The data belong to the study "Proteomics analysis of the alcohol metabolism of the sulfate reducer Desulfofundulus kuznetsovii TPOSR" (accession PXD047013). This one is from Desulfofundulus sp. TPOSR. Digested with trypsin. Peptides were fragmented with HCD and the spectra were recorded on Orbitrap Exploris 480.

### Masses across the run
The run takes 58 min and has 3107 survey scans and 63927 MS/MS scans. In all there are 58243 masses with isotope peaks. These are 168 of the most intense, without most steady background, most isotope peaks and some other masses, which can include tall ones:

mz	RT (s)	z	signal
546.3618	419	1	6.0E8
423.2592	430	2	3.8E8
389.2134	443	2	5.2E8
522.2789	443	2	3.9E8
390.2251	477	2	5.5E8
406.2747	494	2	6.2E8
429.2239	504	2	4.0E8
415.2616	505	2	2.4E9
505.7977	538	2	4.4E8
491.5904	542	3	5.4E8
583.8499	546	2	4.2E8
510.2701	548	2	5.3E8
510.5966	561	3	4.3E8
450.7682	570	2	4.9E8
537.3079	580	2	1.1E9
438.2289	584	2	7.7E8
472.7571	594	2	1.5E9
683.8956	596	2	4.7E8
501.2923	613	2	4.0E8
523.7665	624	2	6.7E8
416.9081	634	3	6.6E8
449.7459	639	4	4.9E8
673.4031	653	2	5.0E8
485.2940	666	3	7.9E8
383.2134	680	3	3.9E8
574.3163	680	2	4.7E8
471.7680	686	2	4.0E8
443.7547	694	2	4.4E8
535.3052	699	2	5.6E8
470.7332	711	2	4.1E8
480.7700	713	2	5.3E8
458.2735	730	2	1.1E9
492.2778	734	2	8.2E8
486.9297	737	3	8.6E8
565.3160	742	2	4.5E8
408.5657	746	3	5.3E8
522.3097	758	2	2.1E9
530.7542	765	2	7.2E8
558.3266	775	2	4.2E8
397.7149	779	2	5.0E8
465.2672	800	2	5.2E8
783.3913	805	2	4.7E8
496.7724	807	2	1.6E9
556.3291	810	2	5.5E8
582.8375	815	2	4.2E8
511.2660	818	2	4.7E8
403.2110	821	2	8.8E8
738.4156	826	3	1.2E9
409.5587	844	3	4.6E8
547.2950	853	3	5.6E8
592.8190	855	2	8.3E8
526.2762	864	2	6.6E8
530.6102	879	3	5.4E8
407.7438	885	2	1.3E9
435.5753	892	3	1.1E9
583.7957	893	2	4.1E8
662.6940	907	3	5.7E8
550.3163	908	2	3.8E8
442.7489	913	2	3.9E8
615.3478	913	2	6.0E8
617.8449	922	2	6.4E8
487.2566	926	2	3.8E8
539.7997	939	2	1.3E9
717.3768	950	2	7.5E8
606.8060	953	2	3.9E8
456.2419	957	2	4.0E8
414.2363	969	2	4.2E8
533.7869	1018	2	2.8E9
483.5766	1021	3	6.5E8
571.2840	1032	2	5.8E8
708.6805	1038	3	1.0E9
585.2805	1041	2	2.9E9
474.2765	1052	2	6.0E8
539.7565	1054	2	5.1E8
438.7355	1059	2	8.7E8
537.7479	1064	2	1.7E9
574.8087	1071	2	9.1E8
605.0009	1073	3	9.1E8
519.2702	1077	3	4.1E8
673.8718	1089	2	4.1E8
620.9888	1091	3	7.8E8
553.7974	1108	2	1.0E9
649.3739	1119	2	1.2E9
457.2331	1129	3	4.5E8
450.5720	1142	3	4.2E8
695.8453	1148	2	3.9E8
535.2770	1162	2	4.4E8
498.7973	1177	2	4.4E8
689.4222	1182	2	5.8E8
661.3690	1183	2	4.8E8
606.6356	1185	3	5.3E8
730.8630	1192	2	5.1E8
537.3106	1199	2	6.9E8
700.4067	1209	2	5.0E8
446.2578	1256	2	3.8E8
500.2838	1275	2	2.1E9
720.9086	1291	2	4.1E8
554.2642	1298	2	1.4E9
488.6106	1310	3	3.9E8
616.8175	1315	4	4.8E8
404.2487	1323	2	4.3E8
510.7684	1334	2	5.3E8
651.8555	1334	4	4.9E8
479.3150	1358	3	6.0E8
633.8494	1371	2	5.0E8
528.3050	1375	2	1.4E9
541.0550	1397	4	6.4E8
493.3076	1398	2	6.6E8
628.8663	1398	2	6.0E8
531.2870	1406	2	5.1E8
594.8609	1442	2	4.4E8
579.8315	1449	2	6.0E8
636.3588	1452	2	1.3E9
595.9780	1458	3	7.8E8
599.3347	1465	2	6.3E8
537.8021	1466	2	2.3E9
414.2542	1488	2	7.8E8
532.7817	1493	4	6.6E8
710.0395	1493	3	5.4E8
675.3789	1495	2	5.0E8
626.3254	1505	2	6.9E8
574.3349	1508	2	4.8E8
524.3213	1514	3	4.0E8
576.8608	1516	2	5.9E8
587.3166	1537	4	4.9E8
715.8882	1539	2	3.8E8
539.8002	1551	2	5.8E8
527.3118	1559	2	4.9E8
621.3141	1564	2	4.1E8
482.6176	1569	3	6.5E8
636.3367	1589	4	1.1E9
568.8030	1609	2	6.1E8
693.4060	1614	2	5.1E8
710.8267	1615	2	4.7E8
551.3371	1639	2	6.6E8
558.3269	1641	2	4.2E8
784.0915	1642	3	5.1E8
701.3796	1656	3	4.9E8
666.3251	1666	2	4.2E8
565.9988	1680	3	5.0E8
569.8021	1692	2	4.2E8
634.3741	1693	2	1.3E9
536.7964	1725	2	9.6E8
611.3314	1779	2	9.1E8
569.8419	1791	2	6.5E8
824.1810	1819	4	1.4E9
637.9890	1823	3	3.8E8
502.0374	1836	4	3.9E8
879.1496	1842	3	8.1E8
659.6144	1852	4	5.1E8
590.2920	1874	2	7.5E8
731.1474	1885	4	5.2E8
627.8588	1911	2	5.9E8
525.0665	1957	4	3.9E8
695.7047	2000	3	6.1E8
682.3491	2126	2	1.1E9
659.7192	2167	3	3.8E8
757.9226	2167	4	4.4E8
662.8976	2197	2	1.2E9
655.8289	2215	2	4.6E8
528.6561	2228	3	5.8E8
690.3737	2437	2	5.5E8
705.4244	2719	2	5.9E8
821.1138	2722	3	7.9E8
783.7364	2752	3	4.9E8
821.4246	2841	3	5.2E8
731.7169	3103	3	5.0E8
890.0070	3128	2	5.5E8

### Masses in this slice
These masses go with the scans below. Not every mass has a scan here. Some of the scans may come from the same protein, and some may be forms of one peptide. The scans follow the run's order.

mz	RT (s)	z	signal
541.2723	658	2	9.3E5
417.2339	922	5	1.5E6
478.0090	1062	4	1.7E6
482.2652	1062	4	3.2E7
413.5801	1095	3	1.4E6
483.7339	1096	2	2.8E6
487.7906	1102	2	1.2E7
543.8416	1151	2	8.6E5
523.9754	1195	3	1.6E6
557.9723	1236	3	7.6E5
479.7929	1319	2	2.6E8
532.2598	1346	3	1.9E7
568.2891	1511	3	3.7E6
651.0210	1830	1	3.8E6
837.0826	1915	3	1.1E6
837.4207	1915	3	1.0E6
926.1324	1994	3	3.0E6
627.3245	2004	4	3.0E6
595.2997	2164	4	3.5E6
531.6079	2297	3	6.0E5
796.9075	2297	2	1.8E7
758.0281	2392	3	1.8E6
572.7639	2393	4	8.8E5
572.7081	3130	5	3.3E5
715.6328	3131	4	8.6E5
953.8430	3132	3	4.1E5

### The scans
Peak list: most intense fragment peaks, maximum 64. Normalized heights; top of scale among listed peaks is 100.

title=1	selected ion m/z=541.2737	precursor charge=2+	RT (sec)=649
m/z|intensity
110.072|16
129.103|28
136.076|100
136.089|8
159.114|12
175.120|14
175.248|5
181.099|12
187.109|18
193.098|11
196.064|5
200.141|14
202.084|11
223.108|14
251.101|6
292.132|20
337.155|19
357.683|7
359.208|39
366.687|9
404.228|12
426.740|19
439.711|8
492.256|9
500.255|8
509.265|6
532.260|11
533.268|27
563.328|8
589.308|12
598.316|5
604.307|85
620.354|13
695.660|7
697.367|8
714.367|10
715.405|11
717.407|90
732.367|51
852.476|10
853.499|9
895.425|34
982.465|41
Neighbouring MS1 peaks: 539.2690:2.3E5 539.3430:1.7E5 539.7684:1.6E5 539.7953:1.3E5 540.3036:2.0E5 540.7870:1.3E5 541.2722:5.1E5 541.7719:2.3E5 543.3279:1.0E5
Call: VSYQAETQR (very likely, 90%)
Peak annotations: y1 = 175.120, y3 = 404.228, y4 = 533.268, y5 = 604.307, y6 = 732.367, y6++ = 366.687, y7 = 895.425, y8 = 982.465, b2 = 187.109, y6-H2O++ = 357.683, y7-NH3++ = 439.711, a2 = 159.114, prec-H2O++ = 532.260, internal-YQ = 292.132, immonium Y = 136.076

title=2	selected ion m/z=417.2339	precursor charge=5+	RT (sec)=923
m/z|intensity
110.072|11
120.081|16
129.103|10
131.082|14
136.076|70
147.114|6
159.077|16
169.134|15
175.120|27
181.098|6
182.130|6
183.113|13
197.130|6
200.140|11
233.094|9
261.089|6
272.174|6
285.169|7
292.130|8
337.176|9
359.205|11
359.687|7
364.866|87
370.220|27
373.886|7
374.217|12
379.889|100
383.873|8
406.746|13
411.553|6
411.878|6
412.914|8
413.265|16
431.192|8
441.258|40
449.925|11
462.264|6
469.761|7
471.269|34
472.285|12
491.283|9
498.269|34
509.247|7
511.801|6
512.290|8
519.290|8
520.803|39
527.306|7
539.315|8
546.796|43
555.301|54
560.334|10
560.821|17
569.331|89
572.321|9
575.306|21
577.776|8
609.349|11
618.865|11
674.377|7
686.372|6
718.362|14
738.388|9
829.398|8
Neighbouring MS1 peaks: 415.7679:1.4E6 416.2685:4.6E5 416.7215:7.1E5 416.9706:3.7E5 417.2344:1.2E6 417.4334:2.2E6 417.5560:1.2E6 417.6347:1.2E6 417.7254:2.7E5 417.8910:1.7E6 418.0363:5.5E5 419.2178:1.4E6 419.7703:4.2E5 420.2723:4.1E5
Call: RVGGANYQVPVEVRPERR (near certain, 99%)
Peak annotations: y1 = 175.120, y6++ = 406.746, y7++ = 471.269, y8++ = 520.803, y9++ = 569.331, y9+++ = 379.889, y10++ = 618.865, y10+++ = 412.914, b4 = 370.220, b5 = 441.258, b6 = 555.301, b7 = 718.362, b7++ = 359.687, y7-H2O++ = 462.264, y8-H2O++ = 511.801, y8-NH3++ = 512.290, y9-NH3++ = 560.821, y11-NH3++ = 674.377, b2-NH3++ = 120.081, b8-NH3 = 829.398, a5 = 413.265, a6 = 527.306, internal-VP-CO = 169.134, internal-VP = 197.130, internal-YQ = 292.130, immonium Y = 136.076

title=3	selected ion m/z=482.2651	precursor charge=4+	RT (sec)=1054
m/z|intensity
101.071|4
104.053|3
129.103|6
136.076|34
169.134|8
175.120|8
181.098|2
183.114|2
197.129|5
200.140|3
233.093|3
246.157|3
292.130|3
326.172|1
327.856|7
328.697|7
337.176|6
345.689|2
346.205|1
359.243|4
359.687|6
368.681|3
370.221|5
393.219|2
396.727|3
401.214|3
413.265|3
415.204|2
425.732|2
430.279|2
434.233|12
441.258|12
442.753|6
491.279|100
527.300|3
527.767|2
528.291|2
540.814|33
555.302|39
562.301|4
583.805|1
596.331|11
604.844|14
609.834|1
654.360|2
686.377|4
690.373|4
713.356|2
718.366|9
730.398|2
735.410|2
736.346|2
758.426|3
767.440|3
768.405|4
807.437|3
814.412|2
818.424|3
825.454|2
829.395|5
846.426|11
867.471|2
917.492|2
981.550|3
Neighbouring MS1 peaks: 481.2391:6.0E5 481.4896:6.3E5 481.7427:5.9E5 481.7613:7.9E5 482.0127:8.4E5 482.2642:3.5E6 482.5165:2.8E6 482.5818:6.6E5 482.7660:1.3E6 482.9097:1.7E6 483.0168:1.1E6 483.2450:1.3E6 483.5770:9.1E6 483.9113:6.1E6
Relative to scan 2, this peptide measures about 156.10 Da lighter. The peaks in common include that scan's b4, b5, b6, b7, b7++ and y1. Moved by the same mass, divided by the ion's charge: that scan's y6++ to 328.697 (y5++ here), y7++ to 393.219 (y6++ here), y8++ to 442.753 (y7++ here), y9++ to 491.279 (y8++ here), y9+++ to 327.856 (y8+++ here).
Call: RVGGANYQVPVEVRPER (near certain, 99%)
Peak annotations: y1 = 175.120, y3 = 401.214, y5++ = 328.697, y6++ = 393.219, y7++ = 442.753, y8 = 981.550, y8++ = 491.279, y8+++ = 327.856, y9++ = 540.814, y10++ = 604.844, y11++ = 686.377, b4 = 370.221, b5 = 441.258, b6 = 555.302, b7 = 718.366, b7++ = 359.687, b8 = 846.426, y6-NH3 = 768.405, y7-NH3 = 867.471, y10-NH3++ = 596.331, b8-NH3 = 829.395, b8-NH3++ = 415.204, b11-H2O++ = 562.301, a5 = 413.265, a7 = 690.373, internal-VP-CO = 169.134, internal-VP = 197.129, internal-YQ = 292.130, internal-PVE = 326.172, immonium Q = 101.071, immonium Y = 136.076

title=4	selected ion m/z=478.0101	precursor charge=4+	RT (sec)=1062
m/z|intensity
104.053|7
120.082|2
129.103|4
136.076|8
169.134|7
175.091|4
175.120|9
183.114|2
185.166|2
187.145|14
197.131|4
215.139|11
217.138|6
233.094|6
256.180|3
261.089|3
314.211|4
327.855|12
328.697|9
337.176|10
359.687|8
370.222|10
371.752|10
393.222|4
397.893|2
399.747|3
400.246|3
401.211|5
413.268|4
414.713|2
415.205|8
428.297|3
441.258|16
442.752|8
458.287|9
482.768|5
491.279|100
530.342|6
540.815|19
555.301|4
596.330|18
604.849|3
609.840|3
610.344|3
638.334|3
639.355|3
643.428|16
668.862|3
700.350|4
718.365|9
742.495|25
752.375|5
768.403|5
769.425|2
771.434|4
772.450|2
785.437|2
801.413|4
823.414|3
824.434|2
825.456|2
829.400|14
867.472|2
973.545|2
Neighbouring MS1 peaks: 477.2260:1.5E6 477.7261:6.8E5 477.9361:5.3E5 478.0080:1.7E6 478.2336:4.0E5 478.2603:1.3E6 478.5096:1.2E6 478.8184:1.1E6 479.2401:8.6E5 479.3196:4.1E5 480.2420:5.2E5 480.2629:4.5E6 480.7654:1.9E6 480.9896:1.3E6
Compared with scan 3, this peptide measures about 17.02 Da lighter. Shared peaks include that scan's y1, y3, y5++, y6++, y7++, y8++, y8+++ and y9++. Shifted by that mass, divided by the ion's charge: scan 3's b8 to 829.400, y10++ to 596.330.
Call: RVGGANYQ[Ammonia-loss]VPVEVRPER (very likely, 90%)
Peak annotations: y1 = 175.120, y3 = 401.211, y5++ = 328.697, y6 = 785.437, y6++ = 393.222, y7++ = 442.752, y8++ = 491.279, y8+++ = 327.855, y9++ = 540.815, y10++ = 596.330, y10+++ = 397.893, b2 = 256.180, b4 = 370.222, b5 = 441.258, b6 = 555.301, b7 = 718.365, b7++ = 359.687, b8 = 829.400, b8++ = 415.205, y5-NH3 = 639.355, y6-NH3 = 768.403, y7-NH3 = 867.472, y8-NH3++ = 482.768, y11-H2O++ = 668.862, b7-H2O = 700.350, internal-VP-CO = 169.134, internal-VP = 197.131, immonium Y = 136.076

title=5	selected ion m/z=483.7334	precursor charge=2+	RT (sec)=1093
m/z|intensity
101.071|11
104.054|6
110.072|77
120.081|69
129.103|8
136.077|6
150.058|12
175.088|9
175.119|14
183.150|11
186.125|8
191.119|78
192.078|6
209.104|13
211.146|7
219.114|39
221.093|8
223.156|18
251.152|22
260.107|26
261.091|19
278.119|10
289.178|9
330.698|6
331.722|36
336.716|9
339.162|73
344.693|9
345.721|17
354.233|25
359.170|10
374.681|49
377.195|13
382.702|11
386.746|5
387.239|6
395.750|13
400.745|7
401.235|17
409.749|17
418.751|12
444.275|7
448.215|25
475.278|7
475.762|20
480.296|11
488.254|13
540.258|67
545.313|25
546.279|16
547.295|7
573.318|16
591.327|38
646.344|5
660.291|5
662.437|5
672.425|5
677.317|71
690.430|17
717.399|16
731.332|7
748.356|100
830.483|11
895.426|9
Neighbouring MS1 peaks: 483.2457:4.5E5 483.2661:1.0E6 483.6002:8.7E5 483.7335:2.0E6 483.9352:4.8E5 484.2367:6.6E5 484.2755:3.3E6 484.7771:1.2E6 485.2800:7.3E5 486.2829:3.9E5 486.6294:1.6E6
Call: AFAHYRW[Oxidation] (very likely, 90%)
Peak annotations: y1 = 221.093, y2 = 377.195, y3 = 540.258, y4 = 677.317, y4++ = 339.162, y5 = 748.356, y5++ = 374.681, y6 = 895.426, y6++ = 448.215, b2 = 219.114, y4-NH3 = 660.291, y5-NH3 = 731.332, a2 = 191.119, internal-AH = 209.104, immonium H = 110.072, immonium F = 120.081, immonium Y = 136.077

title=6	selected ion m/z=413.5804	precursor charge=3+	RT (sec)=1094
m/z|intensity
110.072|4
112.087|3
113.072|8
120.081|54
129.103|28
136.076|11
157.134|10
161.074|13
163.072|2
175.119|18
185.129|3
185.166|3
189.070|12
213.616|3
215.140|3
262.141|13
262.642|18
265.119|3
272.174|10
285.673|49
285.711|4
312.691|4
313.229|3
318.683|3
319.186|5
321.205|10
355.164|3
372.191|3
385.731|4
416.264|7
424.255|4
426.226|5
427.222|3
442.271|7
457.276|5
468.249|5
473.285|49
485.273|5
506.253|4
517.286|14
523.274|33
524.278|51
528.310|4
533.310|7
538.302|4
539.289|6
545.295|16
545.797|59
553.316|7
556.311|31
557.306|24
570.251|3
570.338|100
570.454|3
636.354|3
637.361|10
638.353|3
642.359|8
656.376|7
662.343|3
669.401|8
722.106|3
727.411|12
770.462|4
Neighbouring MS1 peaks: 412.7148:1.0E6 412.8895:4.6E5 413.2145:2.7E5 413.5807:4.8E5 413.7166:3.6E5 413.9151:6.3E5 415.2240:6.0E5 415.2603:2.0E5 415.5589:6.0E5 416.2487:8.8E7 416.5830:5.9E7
Call: ALKENLPGLQR (near certain, 99%)
Peak annotations: y1 = 175.119, y3 = 416.264, y4 = 473.285, y5 = 570.338, y5++ = 285.673, b2 = 185.129, b4 = 442.271, b5 = 556.311, b6 = 669.401, y5-NH3 = 553.316, b4-H2O = 424.255, b5-H2O = 538.302, b5-NH3 = 539.289, a2 = 157.134, internal-KEN = 372.191, internal-LKEN = 485.273, immonium R-NH3 = 112.087

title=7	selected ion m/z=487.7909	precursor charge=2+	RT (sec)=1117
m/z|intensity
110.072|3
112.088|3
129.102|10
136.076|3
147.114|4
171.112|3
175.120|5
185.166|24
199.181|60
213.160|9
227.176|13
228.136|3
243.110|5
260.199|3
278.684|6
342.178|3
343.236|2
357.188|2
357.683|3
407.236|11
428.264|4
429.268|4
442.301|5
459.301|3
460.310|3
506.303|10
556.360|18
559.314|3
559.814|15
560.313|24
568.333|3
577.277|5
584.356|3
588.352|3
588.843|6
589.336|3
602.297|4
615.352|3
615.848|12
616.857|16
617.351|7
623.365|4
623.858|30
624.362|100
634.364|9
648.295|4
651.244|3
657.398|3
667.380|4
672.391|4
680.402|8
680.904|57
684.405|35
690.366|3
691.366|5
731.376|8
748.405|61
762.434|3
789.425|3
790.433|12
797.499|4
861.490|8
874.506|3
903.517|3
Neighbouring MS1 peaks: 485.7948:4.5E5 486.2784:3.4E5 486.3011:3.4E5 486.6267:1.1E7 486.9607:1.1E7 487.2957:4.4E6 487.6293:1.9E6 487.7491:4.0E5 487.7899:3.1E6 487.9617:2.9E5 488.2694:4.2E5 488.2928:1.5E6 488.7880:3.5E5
Call: LINQVM[Oxidation]LK (near certain, 99%)
Peak annotations: y1 = 147.114, y2 = 260.199, y3 = 407.236, y4 = 506.303, y5 = 634.364, y6 = 748.405, y7 = 861.490, b2 = 227.176, y1-H2O = 129.102, y3-CH4SO = 343.236, y4-CH4SO = 442.301, y6-CH4SO = 684.405, y6-NH3 = 731.376, a2 = 199.181, internal-NQV = 342.178

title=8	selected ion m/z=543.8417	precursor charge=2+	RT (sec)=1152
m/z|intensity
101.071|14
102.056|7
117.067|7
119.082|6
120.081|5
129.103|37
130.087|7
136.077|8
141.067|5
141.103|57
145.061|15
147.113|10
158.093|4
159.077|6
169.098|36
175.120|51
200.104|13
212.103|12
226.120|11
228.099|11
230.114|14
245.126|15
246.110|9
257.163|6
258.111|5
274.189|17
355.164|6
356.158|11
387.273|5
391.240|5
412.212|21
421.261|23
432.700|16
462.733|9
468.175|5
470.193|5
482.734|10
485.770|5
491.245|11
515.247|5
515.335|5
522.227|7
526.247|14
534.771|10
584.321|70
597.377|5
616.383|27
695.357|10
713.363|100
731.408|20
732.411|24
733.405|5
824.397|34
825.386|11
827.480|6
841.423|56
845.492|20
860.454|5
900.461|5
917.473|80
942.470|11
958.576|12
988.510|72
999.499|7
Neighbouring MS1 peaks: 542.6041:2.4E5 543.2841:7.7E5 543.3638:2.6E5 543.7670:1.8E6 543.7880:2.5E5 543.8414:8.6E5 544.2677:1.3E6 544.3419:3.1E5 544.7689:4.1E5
Call: KLINQVMLK (very likely, 90%)
Peak annotations: y1 = 147.113, y3 = 391.240, y6 = 732.411, y7 = 845.492, y8 = 958.576, b5 = 597.377, b7 = 827.480, y1-H2O = 129.103, y1-NH3 = 130.087, immonium Q = 101.071

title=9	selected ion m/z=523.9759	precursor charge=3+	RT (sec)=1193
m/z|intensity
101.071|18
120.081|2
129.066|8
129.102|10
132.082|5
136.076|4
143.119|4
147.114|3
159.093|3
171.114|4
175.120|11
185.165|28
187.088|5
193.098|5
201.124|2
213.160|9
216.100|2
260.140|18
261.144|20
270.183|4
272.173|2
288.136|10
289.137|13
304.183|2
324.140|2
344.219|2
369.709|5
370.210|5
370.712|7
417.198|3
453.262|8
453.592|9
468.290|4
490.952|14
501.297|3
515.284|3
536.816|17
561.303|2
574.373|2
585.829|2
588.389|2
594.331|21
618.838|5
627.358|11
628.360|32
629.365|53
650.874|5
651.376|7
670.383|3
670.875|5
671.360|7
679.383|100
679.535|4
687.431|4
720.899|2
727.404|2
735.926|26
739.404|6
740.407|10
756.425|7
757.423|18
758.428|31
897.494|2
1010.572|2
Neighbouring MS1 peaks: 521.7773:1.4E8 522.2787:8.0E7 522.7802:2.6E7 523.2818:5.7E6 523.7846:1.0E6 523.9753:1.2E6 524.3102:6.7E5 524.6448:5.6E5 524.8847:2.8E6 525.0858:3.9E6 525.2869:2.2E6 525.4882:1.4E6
Call: VLGLDAAKDSVAVRR (near certain, 99%)
Peak annotations: y1 = 175.120, y6 = 687.431, y6++ = 344.219, y9++ = 501.297, y10++ = 536.816, y11++ = 594.331, y12++ = 650.874, y13++ = 679.383, y14++ = 735.926, y14+++ = 490.952, b2 = 213.160, b3 = 270.183, y13-H2O++ = 670.383, y13-NH3++ = 670.875, y14-NH3++ = 727.404, a2 = 185.165, y12++ iso1 = 651.376

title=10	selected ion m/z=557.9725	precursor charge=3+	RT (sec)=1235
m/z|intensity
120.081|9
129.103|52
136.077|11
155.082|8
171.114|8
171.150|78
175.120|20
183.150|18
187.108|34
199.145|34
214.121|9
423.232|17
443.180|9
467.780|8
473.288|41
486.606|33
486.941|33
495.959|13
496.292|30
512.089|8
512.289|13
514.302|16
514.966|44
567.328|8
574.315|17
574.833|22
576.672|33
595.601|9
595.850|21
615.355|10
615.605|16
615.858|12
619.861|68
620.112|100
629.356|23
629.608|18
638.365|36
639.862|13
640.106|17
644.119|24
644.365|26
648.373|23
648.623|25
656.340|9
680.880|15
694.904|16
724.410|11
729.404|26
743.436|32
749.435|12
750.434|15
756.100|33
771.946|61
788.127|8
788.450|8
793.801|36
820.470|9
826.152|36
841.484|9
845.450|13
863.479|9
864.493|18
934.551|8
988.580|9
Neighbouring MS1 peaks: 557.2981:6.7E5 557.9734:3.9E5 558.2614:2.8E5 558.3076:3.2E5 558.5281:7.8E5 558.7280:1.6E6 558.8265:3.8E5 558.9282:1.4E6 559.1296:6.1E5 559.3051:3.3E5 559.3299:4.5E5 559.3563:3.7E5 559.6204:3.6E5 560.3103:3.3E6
Call: DVPPDPIYNSKVVTK (toss-up, 60%); or none of these (toss-up, 40%)
Peak annotations: y10++ = 574.833, y12++ = 680.880, y13++ = 729.404, y13+++ = 486.606, y1-H2O = 129.103, a2 = 187.108, immonium Y = 136.077, y13+++ iso1 = 486.941

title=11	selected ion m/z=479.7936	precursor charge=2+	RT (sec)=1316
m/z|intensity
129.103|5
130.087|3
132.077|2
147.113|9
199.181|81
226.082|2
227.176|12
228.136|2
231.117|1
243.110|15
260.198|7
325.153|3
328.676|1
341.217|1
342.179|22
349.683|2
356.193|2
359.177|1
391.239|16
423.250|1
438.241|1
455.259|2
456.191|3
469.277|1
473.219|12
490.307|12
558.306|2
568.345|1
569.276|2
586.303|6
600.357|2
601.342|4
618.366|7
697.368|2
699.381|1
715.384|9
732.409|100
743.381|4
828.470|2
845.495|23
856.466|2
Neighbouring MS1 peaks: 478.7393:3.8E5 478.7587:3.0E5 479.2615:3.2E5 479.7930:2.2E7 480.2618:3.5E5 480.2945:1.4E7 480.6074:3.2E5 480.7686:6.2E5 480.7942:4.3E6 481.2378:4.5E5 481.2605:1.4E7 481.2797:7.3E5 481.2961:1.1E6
Relative to scan 7, this peptide measures about 15.99 Da lighter. Recurring here: that scan's b2, y1 and y2. Shifted by that mass: scan 7's y3 to 391.239, y4 to 490.307, y5 to 618.366, y6 to 732.409, y7 to 845.495.
Call: LINQVMLK (near certain, 99%)
Peak annotations: y1 = 147.113, y2 = 260.198, y3 = 391.239, y4 = 490.307, y5 = 618.366, y6 = 732.409, y7 = 845.495, y7++ = 423.250, b2 = 227.176, b3 = 341.217, b4 = 469.277, b5 = 568.345, b6 = 699.381, y1-H2O = 129.103, y1-NH3 = 130.087, y5-NH3 = 601.342, y6-NH3 = 715.384, y7-NH3 = 828.470, a2 = 199.181, internal-IN = 228.136, internal-VM = 231.117, internal-NQ = 243.110, internal-NQV = 342.179, internal-INQ = 356.193, internal-QVM = 359.177, internal-NQVM = 473.219

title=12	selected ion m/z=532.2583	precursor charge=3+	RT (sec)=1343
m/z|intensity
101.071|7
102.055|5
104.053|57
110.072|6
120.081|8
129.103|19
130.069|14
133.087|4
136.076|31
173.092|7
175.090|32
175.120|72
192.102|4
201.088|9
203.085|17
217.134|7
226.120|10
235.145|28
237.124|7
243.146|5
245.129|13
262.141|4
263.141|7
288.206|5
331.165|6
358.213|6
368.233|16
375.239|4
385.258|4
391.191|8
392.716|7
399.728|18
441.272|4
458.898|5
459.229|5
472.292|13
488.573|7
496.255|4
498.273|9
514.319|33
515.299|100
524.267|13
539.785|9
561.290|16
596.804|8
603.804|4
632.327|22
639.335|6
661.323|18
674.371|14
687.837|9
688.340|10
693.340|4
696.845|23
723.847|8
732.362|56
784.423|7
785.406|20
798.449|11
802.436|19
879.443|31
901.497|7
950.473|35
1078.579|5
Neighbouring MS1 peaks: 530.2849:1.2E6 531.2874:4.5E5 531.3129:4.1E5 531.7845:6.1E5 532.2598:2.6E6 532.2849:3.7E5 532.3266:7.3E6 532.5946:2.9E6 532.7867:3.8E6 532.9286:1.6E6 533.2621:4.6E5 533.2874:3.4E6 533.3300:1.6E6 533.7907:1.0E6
Call: MAEANKAFAHYRW (near certain, 99%)
Peak annotations: y3 = 524.267, y4 = 661.323, y4++ = 331.165, y5 = 732.362, y6 = 879.443, y7 = 950.473, y8 = 1078.579, y8++ = 539.785, y9++ = 596.804, y10++ = 632.327, y11++ = 696.845, b2 = 203.085, y11-H2O++ = 687.837, y11-NH3++ = 688.340, y12-NH3++ = 723.847, a2 = 175.090, internal-AE-CO = 173.092, internal-AE = 201.088, internal-NK = 243.146, immonium E = 102.055, immonium M = 104.053, immonium H = 110.072, immonium F = 120.081, immonium Y = 136.076
Probably co-isolated: YVQLGLEDK/2 at m/z 532.79, with y2 = 262.141, b2 = 263.141, y5 = 561.290, y6 = 674.371, y7 = 802.436, y8 = 901.497

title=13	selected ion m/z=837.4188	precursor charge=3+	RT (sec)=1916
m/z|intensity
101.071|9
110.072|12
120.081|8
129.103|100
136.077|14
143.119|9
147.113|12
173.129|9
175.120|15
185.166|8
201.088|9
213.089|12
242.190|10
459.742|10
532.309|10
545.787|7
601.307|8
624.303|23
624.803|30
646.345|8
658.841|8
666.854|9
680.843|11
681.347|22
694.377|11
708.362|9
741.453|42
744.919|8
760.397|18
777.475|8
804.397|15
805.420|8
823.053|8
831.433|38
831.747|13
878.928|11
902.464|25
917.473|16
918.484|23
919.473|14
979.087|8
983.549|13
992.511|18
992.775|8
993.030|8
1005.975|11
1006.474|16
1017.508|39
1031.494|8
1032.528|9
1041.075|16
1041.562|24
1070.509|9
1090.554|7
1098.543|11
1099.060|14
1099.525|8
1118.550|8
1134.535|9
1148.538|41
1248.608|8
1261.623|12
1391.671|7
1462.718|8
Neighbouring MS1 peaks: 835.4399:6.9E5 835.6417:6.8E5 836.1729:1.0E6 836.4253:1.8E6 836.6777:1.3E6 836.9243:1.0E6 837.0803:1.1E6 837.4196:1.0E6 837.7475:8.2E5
Call: GGKSM[Oxidation]EEKLAAEIMDAANNTGGAVK selected as M+2 (very likely, 90%)
Peak annotations: y1 = 147.113, y6 = 532.309, y8 = 760.397, y9 = 831.433, y10 = 902.464, y12 = 1148.538, y13 = 1261.623, b11 = 1118.550, b12++ = 624.303, b13++ = 680.843, y1-H2O = 129.103, a11 = 1090.554, b12++ iso1 = 624.803, b13++ iso1 = 681.347

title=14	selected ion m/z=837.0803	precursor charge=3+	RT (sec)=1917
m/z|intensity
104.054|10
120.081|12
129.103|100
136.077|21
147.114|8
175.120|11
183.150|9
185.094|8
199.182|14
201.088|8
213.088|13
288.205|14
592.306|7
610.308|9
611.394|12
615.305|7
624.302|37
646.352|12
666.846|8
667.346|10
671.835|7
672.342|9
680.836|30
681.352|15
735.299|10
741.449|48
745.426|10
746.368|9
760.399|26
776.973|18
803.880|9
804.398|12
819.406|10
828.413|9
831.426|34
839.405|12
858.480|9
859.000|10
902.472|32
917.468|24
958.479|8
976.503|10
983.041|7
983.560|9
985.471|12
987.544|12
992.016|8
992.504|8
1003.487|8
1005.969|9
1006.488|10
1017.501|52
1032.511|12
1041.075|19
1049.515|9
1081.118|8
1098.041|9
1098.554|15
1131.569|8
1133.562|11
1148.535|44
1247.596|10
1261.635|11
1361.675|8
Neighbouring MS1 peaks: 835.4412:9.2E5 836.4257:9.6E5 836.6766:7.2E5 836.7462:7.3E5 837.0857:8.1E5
Call: GGKSM[Oxidation]EEKLAAEIMDAANNTGGAVK selected as M+1 (very likely, 90%)
Peak annotations: y1 = 147.114, y7 = 646.352, y8 = 760.399, y9 = 831.426, y10 = 902.472, y11 = 1017.501, y12 = 1148.535, y13 = 1261.635, b7 = 735.299, b12 = 1247.596, b12++ = 624.302, b13++ = 680.836, b14++ = 746.368, b15++ = 803.880, b16++ = 839.405, y1-H2O = 129.103, b9-H2O = 958.479, b12-H2O++ = 615.305, b13-H2O++ = 671.835, b13-NH3++ = 672.342, immonium M = 104.054

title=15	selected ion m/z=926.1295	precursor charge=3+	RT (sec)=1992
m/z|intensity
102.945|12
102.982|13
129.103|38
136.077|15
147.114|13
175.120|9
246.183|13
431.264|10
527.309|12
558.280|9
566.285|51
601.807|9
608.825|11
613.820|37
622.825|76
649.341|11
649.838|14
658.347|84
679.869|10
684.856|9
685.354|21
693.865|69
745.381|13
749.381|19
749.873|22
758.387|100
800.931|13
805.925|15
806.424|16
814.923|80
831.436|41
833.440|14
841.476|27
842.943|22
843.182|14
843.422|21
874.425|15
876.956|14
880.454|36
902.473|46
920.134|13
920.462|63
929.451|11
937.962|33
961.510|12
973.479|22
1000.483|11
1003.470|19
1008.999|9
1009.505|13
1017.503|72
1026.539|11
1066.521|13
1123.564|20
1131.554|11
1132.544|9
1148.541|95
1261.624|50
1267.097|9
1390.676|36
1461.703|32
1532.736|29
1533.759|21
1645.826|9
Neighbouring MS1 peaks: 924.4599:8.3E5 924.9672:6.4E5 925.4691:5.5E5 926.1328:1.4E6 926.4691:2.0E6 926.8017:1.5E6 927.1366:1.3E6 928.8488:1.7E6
Call: QRGGKSMEEKLAAEIMDAANNTGGAVK (near certain, 99%)
Peak annotations: y1 = 147.114, y2 = 246.183, y5 = 431.264, y9 = 831.436, y10 = 902.473, y11 = 1017.503, y12 = 1148.541, y13 = 1261.624, y14 = 1390.676, y15 = 1461.703, y16 = 1532.736, y17 = 1645.826, b5 = 527.309, b7 = 745.381, b8 = 874.425, b9 = 1003.470, b10 = 1131.554, b10++ = 566.285, b11++ = 622.825, b12++ = 658.347, b13++ = 693.865, b14++ = 758.387, b15++ = 814.923, b16++ = 880.454, b17++ = 937.962, b18++ = 973.479, b19++ = 1008.999, y1-H2O = 129.103, y11-NH3 = 1000.483, b11-H2O++ = 613.820, b12-H2O++ = 649.341, b12-NH3++ = 649.838, b13-H2O++ = 684.856, b13-NH3++ = 685.354, b14-H2O++ = 749.381, b14-NH3++ = 749.873, b15-H2O++ = 805.925, b15-NH3++ = 806.424, b17-NH3++ = 929.451, prec-H2O+++ = 920.134, prec-NH3+++ = 920.462, b19++ iso1 = 1009.505

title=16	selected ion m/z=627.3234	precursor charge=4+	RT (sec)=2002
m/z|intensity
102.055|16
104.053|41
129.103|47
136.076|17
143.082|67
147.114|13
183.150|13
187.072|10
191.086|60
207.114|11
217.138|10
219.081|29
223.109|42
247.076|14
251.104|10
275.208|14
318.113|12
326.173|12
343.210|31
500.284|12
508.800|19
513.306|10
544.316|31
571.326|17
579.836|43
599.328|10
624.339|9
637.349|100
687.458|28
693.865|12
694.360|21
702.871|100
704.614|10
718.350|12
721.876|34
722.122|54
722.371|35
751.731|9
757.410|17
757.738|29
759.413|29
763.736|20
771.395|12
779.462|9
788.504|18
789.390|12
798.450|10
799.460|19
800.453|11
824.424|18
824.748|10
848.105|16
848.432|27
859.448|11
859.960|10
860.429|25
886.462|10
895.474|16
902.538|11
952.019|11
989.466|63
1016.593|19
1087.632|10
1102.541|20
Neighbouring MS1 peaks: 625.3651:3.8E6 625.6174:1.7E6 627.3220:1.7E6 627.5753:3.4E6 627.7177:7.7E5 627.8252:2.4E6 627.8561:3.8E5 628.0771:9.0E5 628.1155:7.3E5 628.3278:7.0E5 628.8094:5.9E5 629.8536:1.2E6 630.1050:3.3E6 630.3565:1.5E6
Call: SMEEKLAAEIMDAANNTGGAVKKK (near certain, 99%)
Peak annotations: y1 = 147.114, y2 = 275.208, y7 = 687.458, y8 = 788.504, y9 = 902.538, y10 = 1016.593, y10++ = 508.800, y11 = 1087.632, y11++ = 544.316, y12++ = 579.836, y13++ = 637.349, y14++ = 702.871, y15++ = 759.413, y17++ = 859.448, b2 = 219.081, b6 = 718.350, b7 = 789.390, b8 = 860.429, b9 = 989.466, b10 = 1102.541, y1-H2O = 129.103, y10-NH3++ = 500.284, y12-NH3++ = 571.326, y14-H2O++ = 693.865, y14-NH3++ = 694.360, y18-NH3++ = 886.462, a2 = 191.086, internal-AA = 143.082, internal-DA = 187.072, internal-MD = 247.076, internal-MDA = 318.113, immonium E = 102.055, immonium M = 104.053

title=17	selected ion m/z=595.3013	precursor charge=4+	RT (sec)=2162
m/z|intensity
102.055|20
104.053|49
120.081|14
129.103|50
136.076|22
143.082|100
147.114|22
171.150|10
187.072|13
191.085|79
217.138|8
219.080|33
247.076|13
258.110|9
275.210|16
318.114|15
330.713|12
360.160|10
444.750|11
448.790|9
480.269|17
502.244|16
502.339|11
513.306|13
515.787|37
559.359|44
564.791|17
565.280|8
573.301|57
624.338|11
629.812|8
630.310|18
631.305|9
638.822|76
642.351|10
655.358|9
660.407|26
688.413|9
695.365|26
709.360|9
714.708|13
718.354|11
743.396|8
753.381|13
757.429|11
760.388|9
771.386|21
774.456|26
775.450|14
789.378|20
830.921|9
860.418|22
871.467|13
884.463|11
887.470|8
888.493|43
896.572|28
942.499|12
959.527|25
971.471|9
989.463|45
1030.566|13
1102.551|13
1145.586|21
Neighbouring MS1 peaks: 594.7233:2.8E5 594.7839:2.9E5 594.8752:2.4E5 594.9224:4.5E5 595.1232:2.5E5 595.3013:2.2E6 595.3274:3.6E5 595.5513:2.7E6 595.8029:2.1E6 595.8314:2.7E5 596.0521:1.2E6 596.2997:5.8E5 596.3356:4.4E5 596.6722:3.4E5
Relative to scan 16, this peptide measures about 128.09 Da lighter. Recurring here: that scan's b2, b6, b7, b8, b9, b10, y1 and y2. Shifted by that mass, divided by the ion's charge: that scan's y7 to 559.359 (y6 here), y8 to 660.407 (y7 here), y9 to 774.456 (y8 here), y10 to 888.493 (y9 here), y10++ to 444.750 (y9++ here).
Call: SMEEKLAAEIMDAANNTGGAVKK (near certain, 99%)
Peak annotations: y1 = 147.114, y2 = 275.210, y5 = 502.339, y6 = 559.359, y7 = 660.407, y8 = 774.456, y9 = 888.493, y9++ = 444.750, y10 = 959.527, y10++ = 480.269, y11 = 1030.566, y11++ = 515.787, y12 = 1145.586, y12++ = 573.301, y13++ = 638.822, y14++ = 695.365, y17++ = 830.921, y18++ = 887.470, b2 = 219.080, b6 = 718.354, b7 = 789.378, b8 = 860.418, b9 = 989.463, b10 = 1102.551, y1-H2O = 129.103, y8-NH3 = 757.429, y9-NH3 = 871.467, y10-NH3 = 942.499, y12-NH3++ = 564.791, y13-H2O++ = 629.812, y13-NH3++ = 630.310, a2 = 191.085, internal-AA = 143.082, internal-DA = 187.072, internal-MD = 247.076, internal-DAA = 258.110, internal-MDA = 318.114, internal-IMD = 360.160, immonium E = 102.055, immonium M = 104.053

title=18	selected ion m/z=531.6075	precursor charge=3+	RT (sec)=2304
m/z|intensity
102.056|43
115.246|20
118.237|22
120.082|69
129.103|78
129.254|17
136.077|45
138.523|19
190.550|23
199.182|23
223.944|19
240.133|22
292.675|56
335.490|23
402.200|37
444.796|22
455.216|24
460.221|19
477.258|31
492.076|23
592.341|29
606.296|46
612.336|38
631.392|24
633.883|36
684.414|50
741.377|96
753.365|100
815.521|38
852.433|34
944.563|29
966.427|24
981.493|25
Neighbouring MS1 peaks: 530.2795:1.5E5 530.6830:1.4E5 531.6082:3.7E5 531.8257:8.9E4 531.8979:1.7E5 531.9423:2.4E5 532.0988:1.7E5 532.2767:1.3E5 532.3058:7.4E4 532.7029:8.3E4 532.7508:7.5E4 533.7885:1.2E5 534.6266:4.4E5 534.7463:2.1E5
Call: TGKDPLEVFEQAMK (very likely, 90%)
Peak annotations: y4 = 477.258, y5 = 606.296, y6 = 753.365, y7 = 852.433, b4 = 402.200, b6 = 612.336, b7 = 741.377, y1-H2O = 129.103, y4-NH3 = 460.221, internal-DPLE = 455.216, immonium E = 102.056, immonium F = 120.082

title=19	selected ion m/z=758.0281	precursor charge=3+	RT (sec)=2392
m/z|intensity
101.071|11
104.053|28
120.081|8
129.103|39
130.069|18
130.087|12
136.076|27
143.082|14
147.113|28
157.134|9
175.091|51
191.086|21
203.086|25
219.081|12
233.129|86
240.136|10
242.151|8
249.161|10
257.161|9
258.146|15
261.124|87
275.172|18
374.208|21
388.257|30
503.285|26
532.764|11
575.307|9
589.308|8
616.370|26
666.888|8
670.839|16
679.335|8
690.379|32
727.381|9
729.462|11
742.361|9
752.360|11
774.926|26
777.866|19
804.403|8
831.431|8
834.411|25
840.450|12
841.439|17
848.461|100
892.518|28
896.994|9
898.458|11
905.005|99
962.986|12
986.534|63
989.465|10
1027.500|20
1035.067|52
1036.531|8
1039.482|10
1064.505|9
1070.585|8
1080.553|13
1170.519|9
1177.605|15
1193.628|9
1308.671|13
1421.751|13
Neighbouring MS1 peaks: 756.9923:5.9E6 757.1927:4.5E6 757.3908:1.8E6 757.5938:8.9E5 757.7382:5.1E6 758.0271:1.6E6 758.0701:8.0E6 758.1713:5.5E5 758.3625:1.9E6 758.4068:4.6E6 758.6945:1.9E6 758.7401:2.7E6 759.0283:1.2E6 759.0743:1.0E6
Call: SMEEKLAAEIMDAANNTGGAVK + a sodium ion in place of a proton (+21.982 Da) (site open) (toss-up, 40%); or none of these (toss-up, 60%)
Peak annotations: y1 = 147.113, y9 = 831.431, y11 = 1039.482, y12 = 1170.519, y16++ = 777.866, y17++ = 834.411, y18++ = 898.458, y19++ = 962.986, y20++ = 1027.500, b2 = 219.081, b9 = 989.465, y1-H2O = 129.103, y1-NH3 = 130.087, y6-NH3++ = 258.146, a2 = 191.086, immonium M = 104.053

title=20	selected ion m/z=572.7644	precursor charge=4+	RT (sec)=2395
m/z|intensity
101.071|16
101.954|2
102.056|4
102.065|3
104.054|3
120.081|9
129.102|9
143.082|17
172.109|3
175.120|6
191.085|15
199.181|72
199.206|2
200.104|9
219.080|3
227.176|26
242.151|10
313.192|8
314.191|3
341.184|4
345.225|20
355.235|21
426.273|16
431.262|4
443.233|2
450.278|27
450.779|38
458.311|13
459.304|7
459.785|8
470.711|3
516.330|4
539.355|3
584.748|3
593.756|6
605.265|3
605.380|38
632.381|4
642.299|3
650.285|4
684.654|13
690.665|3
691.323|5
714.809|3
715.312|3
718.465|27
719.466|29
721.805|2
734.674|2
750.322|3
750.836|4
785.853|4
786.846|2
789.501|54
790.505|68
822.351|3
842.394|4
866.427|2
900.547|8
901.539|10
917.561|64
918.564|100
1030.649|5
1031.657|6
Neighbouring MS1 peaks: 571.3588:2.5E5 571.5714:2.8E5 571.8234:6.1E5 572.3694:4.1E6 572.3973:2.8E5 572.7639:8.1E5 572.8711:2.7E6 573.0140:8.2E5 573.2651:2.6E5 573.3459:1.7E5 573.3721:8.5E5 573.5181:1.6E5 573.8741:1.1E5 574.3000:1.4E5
Call: SMEEKLAAEIMDAANNTGGAVK, carrying a calcium ion in place of two protons (+37.947 Da) at an undetermined site (toss-up, 40%); or none of these (toss-up, 60%)
Peak annotations: y5 = 431.262, y12++ = 593.756, y13++ = 650.285, y14++ = 714.809, y15++ = 750.322, y16++ = 785.853, y17++ = 842.394, y20+++ = 690.665, b2 = 219.080, b5 = 605.265, y1-H2O = 129.102, y10-NH3++ = 443.233, y12-H2O++ = 584.748, a2 = 191.085, immonium E = 102.056, immonium M = 104.054, y14++ iso1 = 715.312

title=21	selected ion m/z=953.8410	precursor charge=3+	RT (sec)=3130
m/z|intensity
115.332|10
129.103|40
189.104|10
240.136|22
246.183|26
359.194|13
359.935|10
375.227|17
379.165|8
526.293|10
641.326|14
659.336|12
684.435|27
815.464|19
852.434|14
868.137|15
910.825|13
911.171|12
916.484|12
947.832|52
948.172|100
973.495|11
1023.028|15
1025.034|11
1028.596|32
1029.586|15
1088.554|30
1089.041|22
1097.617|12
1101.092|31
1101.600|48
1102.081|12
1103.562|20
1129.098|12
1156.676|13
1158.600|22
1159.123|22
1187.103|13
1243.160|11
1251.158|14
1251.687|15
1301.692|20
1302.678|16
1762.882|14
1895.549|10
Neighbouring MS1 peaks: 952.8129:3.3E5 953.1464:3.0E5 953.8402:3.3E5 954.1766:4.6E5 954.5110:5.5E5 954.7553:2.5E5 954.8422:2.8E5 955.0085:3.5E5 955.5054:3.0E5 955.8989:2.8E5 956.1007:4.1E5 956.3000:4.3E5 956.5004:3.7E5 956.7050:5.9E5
Call: EKTGKDPLEVFEQAMKNVMPVLEVK (very likely, 90%)
Peak annotations: y2 = 246.183, y3 = 375.227, y6 = 684.435, y7 = 815.464, y9 = 1028.596, y10 = 1156.676, y19++ = 1101.092, y20++ = 1158.600, y22++ = 1251.158, y23++ = 1301.692, y23+++ = 868.137, y24+++ = 910.825, b3 = 359.194, b6 = 659.336, b15++ = 852.434, b16++ = 916.484, b17++ = 973.495, b18++ = 1023.028, b19++ = 1088.554, b22++ = 1243.160, y1-H2O = 129.103, b2-H2O = 240.136, b5-H2O = 526.293, b6-H2O = 641.326, prec-H2O+++ = 947.832, prec-NH3+++ = 948.172, y19++ iso1 = 1101.600

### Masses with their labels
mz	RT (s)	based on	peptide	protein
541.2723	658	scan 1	VSYQAETQR	ABC-2 type transport system ATP-binding protein (A0A1M6LNH8)
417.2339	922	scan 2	RVGGANYQVPVEVRPERR	rpsG
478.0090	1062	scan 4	RVGGANYQ[Ammonia-loss]VPVEVRPER	rpsG
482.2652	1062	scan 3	RVGGANYQVPVEVRPER	rpsG
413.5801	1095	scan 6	ALKENLPGLQR	TIGR00282 family metallophosphoesterase (A0A1M6B8Y6)
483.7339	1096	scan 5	AFAHYRW[Oxidation]	rpsG
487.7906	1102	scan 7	LINQVM[Oxidation]LK	rpsG
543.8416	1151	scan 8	KLINQVMLK	rpsG
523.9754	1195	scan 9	VLGLDAAKDSVAVRR	ABC-2 type transport system ATP-binding protein (A0A1M6LNH8)
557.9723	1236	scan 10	DVPPDPIYNSKVVTK (uncertain)	rpsG, if the peptide is right
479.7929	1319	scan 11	LINQVMLK	rpsG
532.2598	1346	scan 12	MAEANKAFAHYRW	rpsG
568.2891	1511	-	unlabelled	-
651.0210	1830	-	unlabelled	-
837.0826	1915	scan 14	GGKSM[Oxidation]EEKLAAEIMDAANNTGGAVK selected as M+1	rpsG
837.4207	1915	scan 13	GGKSM[Oxidation]EEKLAAEIMDAANNTGGAVK selected as M+2	rpsG
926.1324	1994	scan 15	QRGGKSMEEKLAAEIMDAANNTGGAVK	rpsG
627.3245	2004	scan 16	SMEEKLAAEIMDAANNTGGAVKKK	rpsG
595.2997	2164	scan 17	SMEEKLAAEIMDAANNTGGAVKK	rpsG
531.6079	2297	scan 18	TGKDPLEVFEQAMK	rpsG
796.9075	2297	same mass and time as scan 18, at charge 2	TGKDPLEVFEQAMK	rpsG
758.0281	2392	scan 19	SMEEKLAAEIMDAANNTGGAVK + a sodium ion in place of a proton (+21.982 Da) (site open) (only a guess)	rpsG, if the peptide is right
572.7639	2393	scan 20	SMEEKLAAEIMDAANNTGGAVK and a calcium ion in place of two protons (+37.947 Da), position not fixed by the fragments (only a guess)	rpsG, if the peptide is right
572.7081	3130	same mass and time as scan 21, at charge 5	EKTGKDPLEVFEQAMKNVMPVLEVK	rpsG
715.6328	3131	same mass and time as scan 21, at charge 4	EKTGKDPLEVFEQAMKNVMPVLEVK	rpsG
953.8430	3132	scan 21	EKTGKDPLEVFEQAMKNVMPVLEVK	rpsG

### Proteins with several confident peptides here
- Scans 1 and 9: 2 peptides of ABC-2 type transport system ATP-binding protein (SAMN02745219_03202, A0A1M6LNH8, Desulfofundulus thermosubterraneus). These scans cover residues 66-80 and 82-90 of its 307 residues.
- Scans 2, 3, 4, 5, 7, 8, 11, 12, 13, 14, 15, 16, 17, 18 and 21: 12 peptides of Small ribosomal subunit protein uS7 (rpsG, A0A1M6LYQ8, Desulfofundulus thermosubterraneus). These scans cover residues 25-33, 52-76, 79-96, 110-138 and 144-156 of its 156 residues. Scans 10, 19 and 20 may belong here too.